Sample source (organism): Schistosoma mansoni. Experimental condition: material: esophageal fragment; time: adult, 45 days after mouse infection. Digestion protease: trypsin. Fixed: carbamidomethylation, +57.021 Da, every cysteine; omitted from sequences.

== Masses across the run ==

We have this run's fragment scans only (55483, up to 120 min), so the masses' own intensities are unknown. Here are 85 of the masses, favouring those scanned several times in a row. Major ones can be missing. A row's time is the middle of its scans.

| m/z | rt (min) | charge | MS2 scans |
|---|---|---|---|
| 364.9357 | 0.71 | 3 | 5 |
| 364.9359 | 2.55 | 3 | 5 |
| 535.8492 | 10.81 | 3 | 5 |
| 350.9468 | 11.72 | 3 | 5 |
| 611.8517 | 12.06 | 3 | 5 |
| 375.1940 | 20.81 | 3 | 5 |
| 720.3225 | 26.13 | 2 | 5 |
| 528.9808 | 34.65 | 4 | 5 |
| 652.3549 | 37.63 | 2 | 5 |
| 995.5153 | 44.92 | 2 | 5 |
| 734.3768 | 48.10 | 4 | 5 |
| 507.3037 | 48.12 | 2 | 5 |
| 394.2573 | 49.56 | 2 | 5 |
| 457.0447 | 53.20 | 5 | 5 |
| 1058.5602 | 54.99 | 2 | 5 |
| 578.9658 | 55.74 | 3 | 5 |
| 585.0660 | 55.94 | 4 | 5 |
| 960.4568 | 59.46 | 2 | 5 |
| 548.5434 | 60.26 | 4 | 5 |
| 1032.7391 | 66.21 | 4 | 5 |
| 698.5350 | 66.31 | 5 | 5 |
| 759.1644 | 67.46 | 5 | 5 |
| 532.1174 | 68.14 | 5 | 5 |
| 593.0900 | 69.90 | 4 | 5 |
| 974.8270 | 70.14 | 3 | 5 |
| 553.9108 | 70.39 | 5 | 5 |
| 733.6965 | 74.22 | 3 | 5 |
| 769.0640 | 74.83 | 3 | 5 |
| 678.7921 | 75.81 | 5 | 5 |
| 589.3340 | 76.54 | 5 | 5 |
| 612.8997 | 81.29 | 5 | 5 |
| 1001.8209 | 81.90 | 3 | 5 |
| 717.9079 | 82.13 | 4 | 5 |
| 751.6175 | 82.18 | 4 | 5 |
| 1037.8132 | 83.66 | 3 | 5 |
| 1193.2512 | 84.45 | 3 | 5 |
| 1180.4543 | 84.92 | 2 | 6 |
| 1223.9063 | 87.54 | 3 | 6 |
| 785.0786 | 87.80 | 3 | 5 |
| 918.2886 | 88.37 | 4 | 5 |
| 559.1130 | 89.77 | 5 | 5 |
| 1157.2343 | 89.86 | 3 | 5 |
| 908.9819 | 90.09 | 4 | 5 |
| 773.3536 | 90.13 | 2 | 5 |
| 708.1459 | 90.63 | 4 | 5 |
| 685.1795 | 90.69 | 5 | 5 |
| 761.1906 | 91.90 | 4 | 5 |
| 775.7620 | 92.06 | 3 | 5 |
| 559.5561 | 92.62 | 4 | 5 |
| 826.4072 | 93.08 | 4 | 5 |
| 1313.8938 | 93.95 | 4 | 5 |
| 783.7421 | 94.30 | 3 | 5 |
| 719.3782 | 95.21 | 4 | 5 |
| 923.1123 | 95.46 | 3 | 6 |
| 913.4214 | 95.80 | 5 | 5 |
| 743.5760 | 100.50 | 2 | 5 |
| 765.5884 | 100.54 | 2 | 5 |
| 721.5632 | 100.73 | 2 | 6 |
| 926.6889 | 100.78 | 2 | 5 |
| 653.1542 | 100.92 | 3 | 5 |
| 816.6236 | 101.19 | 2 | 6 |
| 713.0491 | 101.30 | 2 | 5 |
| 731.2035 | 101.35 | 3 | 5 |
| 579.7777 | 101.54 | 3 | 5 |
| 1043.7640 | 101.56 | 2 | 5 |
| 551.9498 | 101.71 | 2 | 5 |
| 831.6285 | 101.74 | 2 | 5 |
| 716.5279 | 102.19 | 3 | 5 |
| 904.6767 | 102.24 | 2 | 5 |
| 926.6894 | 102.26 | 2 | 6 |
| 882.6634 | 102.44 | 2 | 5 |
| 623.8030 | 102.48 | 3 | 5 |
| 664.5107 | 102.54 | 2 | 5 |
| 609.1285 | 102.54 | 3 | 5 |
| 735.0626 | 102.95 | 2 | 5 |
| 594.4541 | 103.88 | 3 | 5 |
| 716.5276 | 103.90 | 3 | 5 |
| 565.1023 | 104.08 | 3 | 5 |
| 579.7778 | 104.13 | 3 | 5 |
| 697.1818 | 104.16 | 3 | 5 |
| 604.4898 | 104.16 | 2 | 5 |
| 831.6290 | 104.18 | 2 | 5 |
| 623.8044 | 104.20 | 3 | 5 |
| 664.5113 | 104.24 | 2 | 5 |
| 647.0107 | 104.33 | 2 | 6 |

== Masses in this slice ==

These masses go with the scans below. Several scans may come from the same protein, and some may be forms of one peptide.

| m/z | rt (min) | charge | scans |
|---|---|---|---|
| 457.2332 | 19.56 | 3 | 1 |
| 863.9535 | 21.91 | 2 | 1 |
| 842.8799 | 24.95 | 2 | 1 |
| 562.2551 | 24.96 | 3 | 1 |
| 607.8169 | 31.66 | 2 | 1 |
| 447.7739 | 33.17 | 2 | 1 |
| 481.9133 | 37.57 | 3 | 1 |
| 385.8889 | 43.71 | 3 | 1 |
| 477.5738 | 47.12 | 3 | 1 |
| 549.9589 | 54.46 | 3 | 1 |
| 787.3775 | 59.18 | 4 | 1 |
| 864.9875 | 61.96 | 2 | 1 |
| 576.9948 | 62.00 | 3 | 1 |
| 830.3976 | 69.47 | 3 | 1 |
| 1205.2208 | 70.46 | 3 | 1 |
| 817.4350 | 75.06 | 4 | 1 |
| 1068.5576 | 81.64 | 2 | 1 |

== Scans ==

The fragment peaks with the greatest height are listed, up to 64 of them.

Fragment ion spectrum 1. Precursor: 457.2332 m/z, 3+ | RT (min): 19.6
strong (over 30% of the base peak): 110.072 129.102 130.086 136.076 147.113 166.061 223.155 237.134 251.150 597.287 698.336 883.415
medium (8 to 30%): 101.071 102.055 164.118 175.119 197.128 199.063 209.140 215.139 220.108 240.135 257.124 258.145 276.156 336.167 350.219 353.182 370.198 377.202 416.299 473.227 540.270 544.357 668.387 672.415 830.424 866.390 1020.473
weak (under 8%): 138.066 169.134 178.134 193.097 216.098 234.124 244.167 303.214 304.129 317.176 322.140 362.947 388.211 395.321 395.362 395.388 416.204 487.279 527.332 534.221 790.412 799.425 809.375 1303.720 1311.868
Proposed peptides:
1) VHIHGQTGYTEK [very high, 99%]
From: Proline--tRNA ligase (A0A3Q0KMZ1)
Peak identities:
- Imm-Q, 101.071
- Imm-E, 102.055
- Imm-H, 110.072
- y1-H2O, 129.102
- y1-NH3, 130.086
- Imm-Y, 136.076
- y1, 147.113
- a2, 209.140
- HI-CO internal, 223.155
- b2, 237.134
- HI internal, 251.150
- y2-H2O, 258.145
- y2, 276.156
- TGY-H2O internal, 304.129
- TGY internal, 322.140
- b3, 350.219
- y3, 377.202
- HIH internal, 388.211
- b4, 487.279
- y4, 540.270
- y5, 597.287
- y6, 698.336
- y7-NH3, 809.375
- b8, 830.424
- y8-NH3, 866.390
- y8, 883.415
- y9, 1020.473

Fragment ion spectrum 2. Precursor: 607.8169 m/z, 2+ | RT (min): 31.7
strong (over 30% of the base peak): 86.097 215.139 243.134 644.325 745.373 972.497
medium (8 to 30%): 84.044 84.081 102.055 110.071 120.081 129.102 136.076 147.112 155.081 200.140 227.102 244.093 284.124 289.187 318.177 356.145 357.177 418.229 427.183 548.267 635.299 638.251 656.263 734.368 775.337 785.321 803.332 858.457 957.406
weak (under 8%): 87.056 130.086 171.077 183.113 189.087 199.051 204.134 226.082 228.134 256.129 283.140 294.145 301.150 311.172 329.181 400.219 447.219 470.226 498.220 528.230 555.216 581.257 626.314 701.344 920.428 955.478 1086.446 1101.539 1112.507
Proposed peptides:
1) IENLTPEEAAK [very high, 99%]
From: Proline--tRNA ligase (A0A3Q0KMZ1)
Peak identities:
- Imm-E-H2O, 84.044
- Imm-K-NH3, 84.081
- Imm-L/I, 86.097
- Imm-N, 87.056
- Imm-E, 102.055
- y1-H2O, 129.102
- y1-NH3, 130.086
- y1, 147.112
- y2-H2O, 200.140
- a2, 215.139
- EN-H2O internal, 226.082
- PE internal, 227.102
- NL internal, 228.134
- b2, 243.134
- EN internal, 244.093
- y3, 289.187
- a3, 329.181
- PEE internal, 356.145
- b3, 357.177
- y4-H2O, 400.219
- y4, 418.229
- PEEA internal, 427.183
- PEEAA internal, 498.220
- y6-H2O, 626.314
- y6, 644.325
- y7, 745.373
- y8, 858.457
- y9-NH3, 955.478
- y9, 972.497
- y10, 1101.539

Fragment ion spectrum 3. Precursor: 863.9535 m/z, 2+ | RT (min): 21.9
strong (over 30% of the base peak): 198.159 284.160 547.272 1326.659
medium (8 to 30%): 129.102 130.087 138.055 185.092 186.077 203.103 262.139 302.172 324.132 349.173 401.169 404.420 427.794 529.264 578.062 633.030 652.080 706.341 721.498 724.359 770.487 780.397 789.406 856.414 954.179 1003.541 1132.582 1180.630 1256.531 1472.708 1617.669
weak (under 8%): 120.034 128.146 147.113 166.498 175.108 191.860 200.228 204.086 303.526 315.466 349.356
Proposed peptides:
1) TTVVGHETINKPTSDK [very high, 99%]
From: Proline--tRNA ligase (A0A3Q0KMZ1)
Peak identities:
- y1-H2O, 129.102
- y1-NH3, 130.087
- y1, 147.113
- a2, 175.108
- b2-H2O, 185.092
- b2, 203.103
- y2, 262.139
- b3-H2O, 284.160
- b3, 302.172
- GHE internal, 324.132
- y3, 349.173
- PTSD internal, 401.169
- y5-H2O, 529.264
- y5, 547.272
- b7, 724.359
- y7, 789.406
- y9, 1003.541
- y10, 1132.582
- b11, 1180.630
- y12, 1326.659

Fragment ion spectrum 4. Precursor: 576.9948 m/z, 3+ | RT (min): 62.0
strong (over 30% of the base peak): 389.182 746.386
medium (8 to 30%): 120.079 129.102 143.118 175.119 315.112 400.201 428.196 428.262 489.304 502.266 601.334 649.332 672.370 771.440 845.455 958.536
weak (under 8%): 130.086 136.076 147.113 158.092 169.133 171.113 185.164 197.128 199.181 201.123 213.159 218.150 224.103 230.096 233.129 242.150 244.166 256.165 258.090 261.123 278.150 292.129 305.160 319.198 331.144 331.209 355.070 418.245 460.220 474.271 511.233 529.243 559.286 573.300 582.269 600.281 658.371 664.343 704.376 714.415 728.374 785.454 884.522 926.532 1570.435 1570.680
Proposed peptides:
1) VAPYQIVIVPCGITAK [very high, 99%]
From: Proline--tRNA ligase (A0A3Q0KMZ1)
Peak identities:
- y1-H2O, 129.102
- y1-NH3, 130.086
- Imm-Y, 136.076
- a2, 143.118
- y1, 147.113
- VP-CO internal, 169.133
- b2, 171.113
- IV-CO internal, 185.164
- VP internal, 197.128
- y2-NH3, 201.123
- IV internal, 213.159
- y2, 218.150
- PC-CO internal, 230.096
- PY-CO internal, 233.129
- QI internal, 242.150
- PC internal, 258.090
- PY internal, 261.123
- YQ internal, 292.129
- PCG internal, 315.112
- y3, 319.198
- CGI internal, 331.144
- PYQ internal, 389.182
- PCGI internal, 428.196
- APYQ internal, 460.220
- y5, 489.304
- PYQI internal, 502.266
- PCGIT internal, 529.243
- b5, 559.286
- PCGITA internal, 600.281
- PYQIV internal, 601.334
- y6, 649.332
- b6, 672.370
- PYQIVI internal, 714.415
- y7-H2O, 728.374
- y7, 746.386
- b7, 771.440
- y8, 845.455
- b8, 884.522
- y9, 958.536

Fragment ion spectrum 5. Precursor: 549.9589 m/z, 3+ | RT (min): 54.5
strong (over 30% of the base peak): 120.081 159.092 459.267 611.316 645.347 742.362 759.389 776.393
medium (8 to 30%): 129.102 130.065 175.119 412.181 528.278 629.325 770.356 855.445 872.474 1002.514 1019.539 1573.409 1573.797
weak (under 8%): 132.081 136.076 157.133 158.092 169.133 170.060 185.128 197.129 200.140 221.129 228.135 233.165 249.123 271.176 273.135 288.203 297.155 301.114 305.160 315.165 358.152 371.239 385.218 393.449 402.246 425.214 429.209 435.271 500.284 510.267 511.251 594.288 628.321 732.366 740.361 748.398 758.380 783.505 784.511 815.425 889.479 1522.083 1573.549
Proposed peptides:
1) KGENVTFINWGNLR [very high, 99%]
From: Proline--tRNA ligase (A0A3Q0KMZ1)
Peak identities:
- Imm-F, 120.081
- y1-NH3, 158.092
- Imm-W, 159.092
- y1, 175.119
- IN-CO internal, 200.140
- TF-CO internal, 221.129
- IN internal, 228.135
- TF internal, 249.123
- y2-NH3, 271.176
- y2, 288.203
- b3-H2O, 297.155
- GEN internal, 301.114
- b3, 315.165
- NWG internal, 358.152
- y3-NH3, 385.218
- y3, 402.246
- b4-NH3, 412.181
- b4, 429.209
- y4, 459.267
- a5, 500.284
- b5-NH3, 511.251
- b5, 528.278
- b6-H2O, 611.316
- y5-NH3, 628.321
- b6, 629.325
- y5, 645.347
- y6-NH3, 742.362
- a7, 748.398
- b7-H2O, 758.380
- y6, 759.389
- b7, 776.393
- y7-NH3, 855.445
- y7, 872.474
- b8, 889.479
- y8-NH3, 1002.514
- y8, 1019.539

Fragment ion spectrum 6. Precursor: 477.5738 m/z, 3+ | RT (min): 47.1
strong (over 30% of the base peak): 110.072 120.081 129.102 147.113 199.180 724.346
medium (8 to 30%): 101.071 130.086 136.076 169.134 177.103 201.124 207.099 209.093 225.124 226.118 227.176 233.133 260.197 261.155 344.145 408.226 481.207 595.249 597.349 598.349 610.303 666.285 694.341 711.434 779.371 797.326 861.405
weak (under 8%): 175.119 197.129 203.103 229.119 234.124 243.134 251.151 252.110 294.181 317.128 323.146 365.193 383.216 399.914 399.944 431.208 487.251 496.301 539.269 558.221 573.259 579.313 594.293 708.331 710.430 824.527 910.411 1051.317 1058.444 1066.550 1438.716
Proposed peptides:
1) ILDDIHNAMFNK [very high, 99%]
From: Proline--tRNA ligase (A0A3Q0KMZ1)
Peak identities:
- Imm-H, 110.072
- Imm-F, 120.081
- y1-H2O, 129.102
- y1-NH3, 130.086
- y1, 147.113
- a2, 199.180
- LD-CO internal, 201.124
- b2, 227.176
- LD internal, 229.119
- IH internal, 251.151
- HN internal, 252.110
- y2, 261.155
- NAM internal, 317.128
- HNA internal, 323.146
- LDD internal, 344.145
- IHN internal, 365.193
- y3, 408.226
- y7^2, 431.208
- DDIH internal, 481.207
- y4, 539.269
- y5, 610.303
- y6, 724.346
- y7, 861.405

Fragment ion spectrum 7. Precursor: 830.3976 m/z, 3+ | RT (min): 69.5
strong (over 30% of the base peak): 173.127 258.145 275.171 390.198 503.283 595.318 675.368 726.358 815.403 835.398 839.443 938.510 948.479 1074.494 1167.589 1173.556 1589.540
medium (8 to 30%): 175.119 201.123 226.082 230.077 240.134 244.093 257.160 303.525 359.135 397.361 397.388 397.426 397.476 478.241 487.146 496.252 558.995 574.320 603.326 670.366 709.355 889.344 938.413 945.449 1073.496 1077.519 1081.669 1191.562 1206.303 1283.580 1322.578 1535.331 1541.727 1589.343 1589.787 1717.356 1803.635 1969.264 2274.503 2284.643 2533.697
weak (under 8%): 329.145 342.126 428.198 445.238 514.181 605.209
Proposed peptides:
1) SLASHVMLVNDMNELCTALDQK [very high, 99%]
From: Proline--tRNA ligase (A0A3Q0KMZ1)
Peak identities:
- a2, 173.127
- b2, 201.123
- NE-H2O internal, 226.082
- ND internal, 230.077
- NE internal, 244.093
- y2-H2O, 257.160
- y2-NH3, 258.145
- y2, 275.171
- VND internal, 329.145
- y3, 390.198
- b5-H2O, 478.241
- b5, 496.252
- y4, 503.283
- y5, 574.320
- b6, 595.318
- y6, 675.368
- b7, 726.358
- y7, 835.398
- b8, 839.443
- b9, 938.510
- y8, 948.479
- y9, 1077.519
- b11, 1167.589
- y10-H2O, 1173.556
- y10, 1191.562
- b14, 1541.727

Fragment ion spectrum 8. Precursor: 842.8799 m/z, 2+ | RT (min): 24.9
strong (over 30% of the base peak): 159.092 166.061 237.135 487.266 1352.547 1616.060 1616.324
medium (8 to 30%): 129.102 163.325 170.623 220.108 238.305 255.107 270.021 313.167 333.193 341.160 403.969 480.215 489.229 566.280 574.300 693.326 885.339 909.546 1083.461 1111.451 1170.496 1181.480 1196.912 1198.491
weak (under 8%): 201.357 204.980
Proposed peptides:
1) VHCDDRDNVSPGWK [high, 90%]
From: Proline--tRNA ligase (A0A3Q0KMZ1)
Peak identities:
- y1-H2O, 129.102
- Imm-W, 159.092
- b2, 237.135
- y2, 333.193
- PGW internal, 341.160
- y4, 487.266
- y5, 574.300
- a9, 1083.461
- b9, 1111.451
- a10, 1170.496
- b10, 1198.491

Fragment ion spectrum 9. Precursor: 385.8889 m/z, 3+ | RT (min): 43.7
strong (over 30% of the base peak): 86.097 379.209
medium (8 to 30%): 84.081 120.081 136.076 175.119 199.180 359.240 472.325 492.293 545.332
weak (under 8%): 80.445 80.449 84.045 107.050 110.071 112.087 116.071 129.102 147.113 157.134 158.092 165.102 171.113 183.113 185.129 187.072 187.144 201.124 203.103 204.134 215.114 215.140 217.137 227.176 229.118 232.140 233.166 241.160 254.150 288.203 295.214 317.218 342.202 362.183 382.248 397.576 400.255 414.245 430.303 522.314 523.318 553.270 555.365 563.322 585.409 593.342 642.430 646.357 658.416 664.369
Proposed peptides:
1) KAISYTLFGR [very high, 99%]
From: Proline--tRNA ligase (A0A3Q0KMZ1)
Peak identities:
- Imm-K-NH3, 84.081
- Imm-L/I, 86.097
- Imm-R-NH3, 112.087
- Imm-F, 120.081
- Imm-Y, 136.076
- AI-CO internal, 157.134
- y1-NH3, 158.092
- y1, 175.119
- b2-NH3, 183.113
- AI internal, 185.129
- TL-CO internal, 187.144
- IS internal, 201.124
- y2-NH3, 215.114
- TL internal, 215.140
- y2, 232.140
- b3-H2O, 295.214
- y3-NH3, 362.183
- y3, 379.209
- b4-H2O, 382.248
- b4, 400.255
- y4, 492.293
- b5, 563.322
- y5, 593.342
- b6-H2O, 646.357
- b6, 664.369

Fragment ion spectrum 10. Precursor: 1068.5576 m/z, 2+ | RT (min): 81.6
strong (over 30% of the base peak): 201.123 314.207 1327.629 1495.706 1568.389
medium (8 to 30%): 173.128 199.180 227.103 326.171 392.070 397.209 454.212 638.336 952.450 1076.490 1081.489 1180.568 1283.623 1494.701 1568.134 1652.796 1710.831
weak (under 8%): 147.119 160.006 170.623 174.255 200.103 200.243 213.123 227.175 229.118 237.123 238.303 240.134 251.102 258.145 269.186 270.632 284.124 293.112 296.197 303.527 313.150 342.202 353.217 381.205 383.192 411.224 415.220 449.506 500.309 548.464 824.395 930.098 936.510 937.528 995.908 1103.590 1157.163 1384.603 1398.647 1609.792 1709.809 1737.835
Proposed peptides:
1) SILLGPEVFVEQADALCFK [very high, 99%]
From: Proline--tRNA ligase (A0A3Q0KMZ1)
Peak identities:
- a2, 173.128
- b2, 201.123
- GPE internal, 284.124
- b3-H2O, 296.197
- b3, 314.207
- PEV internal, 326.171
- GPEV internal, 383.192
- LGPE internal, 397.209
- y3, 454.212
- y5, 638.336
- y7, 824.395
- y8, 952.450
- y9, 1081.489
- y10, 1180.568
- y11, 1327.629
- y14, 1652.796
- y15, 1709.809

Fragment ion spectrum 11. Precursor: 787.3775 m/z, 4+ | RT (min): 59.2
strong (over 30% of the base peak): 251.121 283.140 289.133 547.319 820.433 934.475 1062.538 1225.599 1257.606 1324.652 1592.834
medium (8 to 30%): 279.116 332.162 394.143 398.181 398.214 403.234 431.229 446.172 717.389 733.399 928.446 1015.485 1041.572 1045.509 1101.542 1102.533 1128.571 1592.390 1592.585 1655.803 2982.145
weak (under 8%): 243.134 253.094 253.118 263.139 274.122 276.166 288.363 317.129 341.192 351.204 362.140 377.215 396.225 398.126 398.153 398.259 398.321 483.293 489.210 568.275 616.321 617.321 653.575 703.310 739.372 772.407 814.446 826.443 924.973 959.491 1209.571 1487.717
Proposed peptides:
1) MFDVTYDHPVTGKPAYVYQNSWGLTTR [high, 90%]
From: Proline--tRNA ligase (A0A3Q0KMZ1)
Peak identities:
- a2, 251.121
- DH internal, 253.094
- YV internal, 263.139
- y2, 276.166
- b2, 279.116
- PAY internal, 332.162
- y3, 377.215
- b3, 394.143
- PAYV internal, 431.229
- PVTGK internal, 483.293
- y5, 547.319
- y6, 733.399
- y7, 820.433
- y8, 934.475
- y9-NH3, 1045.509
- y9, 1062.538
- y10, 1225.599
- y11, 1324.652
- y12, 1487.717
- y14, 1655.803

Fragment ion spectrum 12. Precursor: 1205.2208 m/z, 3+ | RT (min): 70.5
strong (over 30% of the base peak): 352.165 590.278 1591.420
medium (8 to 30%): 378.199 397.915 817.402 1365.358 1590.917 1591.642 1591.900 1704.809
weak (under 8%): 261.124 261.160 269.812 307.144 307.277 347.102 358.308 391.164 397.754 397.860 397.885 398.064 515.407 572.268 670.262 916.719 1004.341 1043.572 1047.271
Proposed peptides:
1) GFFICDAPYESACLATGHESPCVLINIPDGSSK with an M+1 precursor [low, 60%]
From: Proline--tRNA ligase (A0A3Q0KMZ1), if the peptide is right
Peak identities:
- PY internal, 261.124
- FI internal, 261.160
- CDA internal, 347.102
- b3, 352.165
- y4, 378.199
- y6-H2O, 572.268
- y6, 590.278
- y8, 817.402
- y10, 1043.572

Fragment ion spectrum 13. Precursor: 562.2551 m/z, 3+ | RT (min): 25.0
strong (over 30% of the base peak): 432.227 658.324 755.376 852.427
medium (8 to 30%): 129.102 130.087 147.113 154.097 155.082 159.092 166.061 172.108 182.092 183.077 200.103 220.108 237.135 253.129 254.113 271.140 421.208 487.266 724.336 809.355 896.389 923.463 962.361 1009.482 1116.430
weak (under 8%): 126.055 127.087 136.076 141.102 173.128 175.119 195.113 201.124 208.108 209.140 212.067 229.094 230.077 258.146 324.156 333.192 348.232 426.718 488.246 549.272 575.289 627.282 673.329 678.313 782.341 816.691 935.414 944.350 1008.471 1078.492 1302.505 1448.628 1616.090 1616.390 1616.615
The same neutral mass as scan 8, in a different charge state and at about the same time. Shared peaks include scan 8's b2, y2 and y4.
Proposed peptides:
1) VHCDDRDNVSPGWK [high, 90%]
From: Proline--tRNA ligase (A0A3Q0KMZ1)
Peak identities:
- y1-H2O, 129.102
- y1-NH3, 130.087
- y1, 147.113
- Imm-W, 159.092
- a2, 209.140
- b2, 237.135
- y2, 333.192
- y4, 487.266
- y12, 1448.628
Likely also present: QAAPPPEPGMK, 2+, precursor 561.78. Ions: b2 200.103, b3 271.140, y4 432.227, y6 658.324, y7 755.376, y8 852.427, y9 923.463

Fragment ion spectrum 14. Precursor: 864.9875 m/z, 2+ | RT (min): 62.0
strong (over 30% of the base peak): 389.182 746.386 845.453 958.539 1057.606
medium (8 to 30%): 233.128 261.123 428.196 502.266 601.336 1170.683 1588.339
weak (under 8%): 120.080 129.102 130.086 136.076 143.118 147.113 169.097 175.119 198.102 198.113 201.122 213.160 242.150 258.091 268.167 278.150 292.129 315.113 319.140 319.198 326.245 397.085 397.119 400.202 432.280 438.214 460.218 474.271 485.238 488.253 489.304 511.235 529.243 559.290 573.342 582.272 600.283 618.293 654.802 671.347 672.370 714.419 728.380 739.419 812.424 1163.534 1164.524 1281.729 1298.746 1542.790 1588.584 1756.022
Same neutral mass as scan 4, at another charge and at about the same time. The peaks in common include that scan's b5, b6, y1, y3, y5, y7, y8 and y9.
Proposed peptides:
1) VAPYQIVIVPCGITAK [very high, 99%]
From: Proline--tRNA ligase (A0A3Q0KMZ1)
Peak identities:
- y1-H2O, 129.102
- y1-NH3, 130.086
- Imm-Y, 136.076
- a2, 143.118
- y1, 147.113
- AP internal, 169.097
- y2-NH3, 201.122
- IV internal, 213.160
- PY-CO internal, 233.128
- QI internal, 242.150
- PC internal, 258.091
- PY internal, 261.123
- b3, 268.167
- YQ internal, 292.129
- PCG internal, 315.113
- y3, 319.198
- IVI internal, 326.245
- PYQ internal, 389.182
- PCGI internal, 428.196
- y4, 432.280
- APYQ internal, 460.218
- y5, 489.304
- PYQI internal, 502.266
- PCGIT internal, 529.243
- b5, 559.290
- PCGITA internal, 600.283
- PYQIV internal, 601.336
- b6, 672.370
- PYQIVI internal, 714.419
- y7-H2O, 728.380
- y7, 746.386
- y8, 845.453
- y9, 958.539
- y10, 1057.606
- y11, 1170.683
- y12-NH3, 1281.729
- y12, 1298.746

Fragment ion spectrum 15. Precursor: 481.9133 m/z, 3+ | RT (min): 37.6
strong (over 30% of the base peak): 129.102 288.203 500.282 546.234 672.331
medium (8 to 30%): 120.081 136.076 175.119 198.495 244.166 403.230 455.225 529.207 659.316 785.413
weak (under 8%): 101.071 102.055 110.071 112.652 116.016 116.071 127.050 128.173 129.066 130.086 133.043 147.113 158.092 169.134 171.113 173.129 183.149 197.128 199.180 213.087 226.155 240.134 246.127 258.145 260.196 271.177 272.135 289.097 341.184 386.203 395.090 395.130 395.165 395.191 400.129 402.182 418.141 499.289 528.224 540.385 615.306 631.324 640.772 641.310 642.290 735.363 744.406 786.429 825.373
Proposed peptides:
1) KEQCLLGDPDLR [very high, 99%]
From: Proline--tRNA ligase (A0A3Q0KMZ1)
Peak identities:
- Imm-Q, 101.071
- Imm-E, 102.055
- Imm-C(cam), 133.043
- y1-NH3, 158.092
- LG internal, 171.113
- y1, 175.119
- DP internal, 213.087
- b2-H2O, 240.134
- b2, 258.145
- y2-NH3, 271.177
- y2, 288.203
- QC internal, 289.097
- b3, 386.203
- EQC-H2O internal, 400.129
- QCL internal, 402.182
- y3, 403.230
- EQC internal, 418.141
- y4, 500.282
- b4-H2O, 528.224
- b4-NH3, 529.207
- b4, 546.234
- y5, 615.306
- a5, 631.324
- b5-H2O, 641.310
- b5-NH3, 642.290
- b5, 659.316
- y6, 672.331
- y7, 785.413

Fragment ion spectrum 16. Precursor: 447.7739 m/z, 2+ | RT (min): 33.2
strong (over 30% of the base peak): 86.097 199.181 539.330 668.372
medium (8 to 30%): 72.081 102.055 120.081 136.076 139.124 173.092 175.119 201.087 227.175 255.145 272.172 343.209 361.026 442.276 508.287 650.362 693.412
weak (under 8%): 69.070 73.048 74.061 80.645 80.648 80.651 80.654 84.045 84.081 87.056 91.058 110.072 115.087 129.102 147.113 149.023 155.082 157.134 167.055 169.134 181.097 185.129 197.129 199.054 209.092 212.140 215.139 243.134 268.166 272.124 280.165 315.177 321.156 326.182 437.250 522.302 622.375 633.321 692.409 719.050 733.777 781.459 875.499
Proposed peptides:
1) IIEPVAPR [very high, 99%]
From: Proline--tRNA ligase (A0A3Q0KMZ1)
Peak identities:
- Imm-V, 72.081
- Imm-E-H2O, 84.045
- Imm-L/I, 86.097
- Imm-E, 102.055
- PV-CO internal, 169.134
- y1, 175.119
- PV internal, 197.129
- a2, 199.181
- IE-CO internal, 215.139
- b2, 227.175
- IE internal, 243.134
- y2-NH3, 255.145
- PVA internal, 268.166
- y2, 272.172
- y3-NH3, 326.182
- y3, 343.209
- y4, 442.276
- y5-NH3, 522.302
- y5, 539.330
- y6-H2O, 650.362
- y6, 668.372
- y7, 781.459

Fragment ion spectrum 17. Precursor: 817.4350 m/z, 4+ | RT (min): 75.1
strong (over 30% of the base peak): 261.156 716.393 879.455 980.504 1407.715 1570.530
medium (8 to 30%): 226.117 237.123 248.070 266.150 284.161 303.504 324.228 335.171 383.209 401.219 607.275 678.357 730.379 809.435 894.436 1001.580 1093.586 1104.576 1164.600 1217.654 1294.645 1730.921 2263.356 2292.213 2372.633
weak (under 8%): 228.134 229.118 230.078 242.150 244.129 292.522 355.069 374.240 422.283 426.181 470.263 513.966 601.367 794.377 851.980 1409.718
Proposed peptides:
1) ITWLTDPKDSHLPLIPVSCLTYDNLLNK [high, 90%]
From: Proline--tRNA ligase (A0A3Q0KMZ1)
Peak identities:
- NL internal, 228.134
- DN internal, 230.078
- y2-NH3, 244.129
- SC internal, 248.070
- y2, 261.156
- PVS-H2O internal, 266.150
- PVS internal, 284.161
- LPL internal, 324.228
- y3, 374.240
- b3-H2O, 383.209
- b3, 401.219
- y5, 601.367
- PKDSHL internal, 678.357
- y6, 716.393
- b6, 730.379
- b14^2, 809.435
- y7, 879.455
- y8, 980.504
- y9, 1093.586
- b11, 1294.645
- b12, 1407.715

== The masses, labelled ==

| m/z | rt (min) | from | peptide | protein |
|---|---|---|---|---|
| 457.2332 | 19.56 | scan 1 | VHIHGQTGYTEK | Proline--tRNA ligase (A0A3Q0KMZ1) |
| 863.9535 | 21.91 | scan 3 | TTVVGHETINKPTSDK | Proline--tRNA ligase (A0A3Q0KMZ1) |
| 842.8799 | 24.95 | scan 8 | VHCDDRDNVSPGWK | Proline--tRNA ligase (A0A3Q0KMZ1) |
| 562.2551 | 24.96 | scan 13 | VHCDDRDNVSPGWK | Proline--tRNA ligase (A0A3Q0KMZ1) |
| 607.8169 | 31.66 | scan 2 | IENLTPEEAAK | Proline--tRNA ligase (A0A3Q0KMZ1) |
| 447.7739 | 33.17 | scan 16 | IIEPVAPR | Proline--tRNA ligase (A0A3Q0KMZ1) |
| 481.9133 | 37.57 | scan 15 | KEQCLLGDPDLR | Proline--tRNA ligase (A0A3Q0KMZ1) |
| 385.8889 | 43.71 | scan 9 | KAISYTLFGR | Proline--tRNA ligase (A0A3Q0KMZ1) |
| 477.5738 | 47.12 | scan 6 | ILDDIHNAMFNK | Proline--tRNA ligase (A0A3Q0KMZ1) |
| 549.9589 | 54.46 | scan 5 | KGENVTFINWGNLR | Proline--tRNA ligase (A0A3Q0KMZ1) |
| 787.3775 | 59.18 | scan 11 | MFDVTYDHPVTGKPAYVYQNSWGLTTR | Proline--tRNA ligase (A0A3Q0KMZ1) |
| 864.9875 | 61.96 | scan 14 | VAPYQIVIVPCGITAK | Proline--tRNA ligase (A0A3Q0KMZ1) |
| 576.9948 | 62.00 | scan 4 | VAPYQIVIVPCGITAK | Proline--tRNA ligase (A0A3Q0KMZ1) |
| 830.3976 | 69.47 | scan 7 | SLASHVMLVNDMNELCTALDQK | Proline--tRNA ligase (A0A3Q0KMZ1) |
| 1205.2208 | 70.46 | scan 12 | GFFICDAPYESACLATGHESPCVLINIPDGSSK with an M+1 precursor (uncertain) | Proline--tRNA ligase (A0A3Q0KMZ1), if the peptide is right |
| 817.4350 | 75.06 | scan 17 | ITWLTDPKDSHLPLIPVSCLTYDNLLNK | Proline--tRNA ligase (A0A3Q0KMZ1) |
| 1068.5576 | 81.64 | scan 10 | SILLGPEVFVEQADALCFK | Proline--tRNA ligase (A0A3Q0KMZ1) |

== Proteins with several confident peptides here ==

- Scans 1, 2, 3, 4, 5, 6, 7, 8, 9, 10, 11, 13, 14, 15, 16 and 17: 14 peptides of Proline--tRNA ligase (A0A3Q0KMZ1). These scans cover residues 483-490, 513-524, 539-571, 602-629, 648-659, 731-741, 775-790, 1074-1100, 1121-1136, 1165-1178, 1228-1239, 1243-1264 and 1335-1344 of its 1346 residues. Scan 12 may belong here too.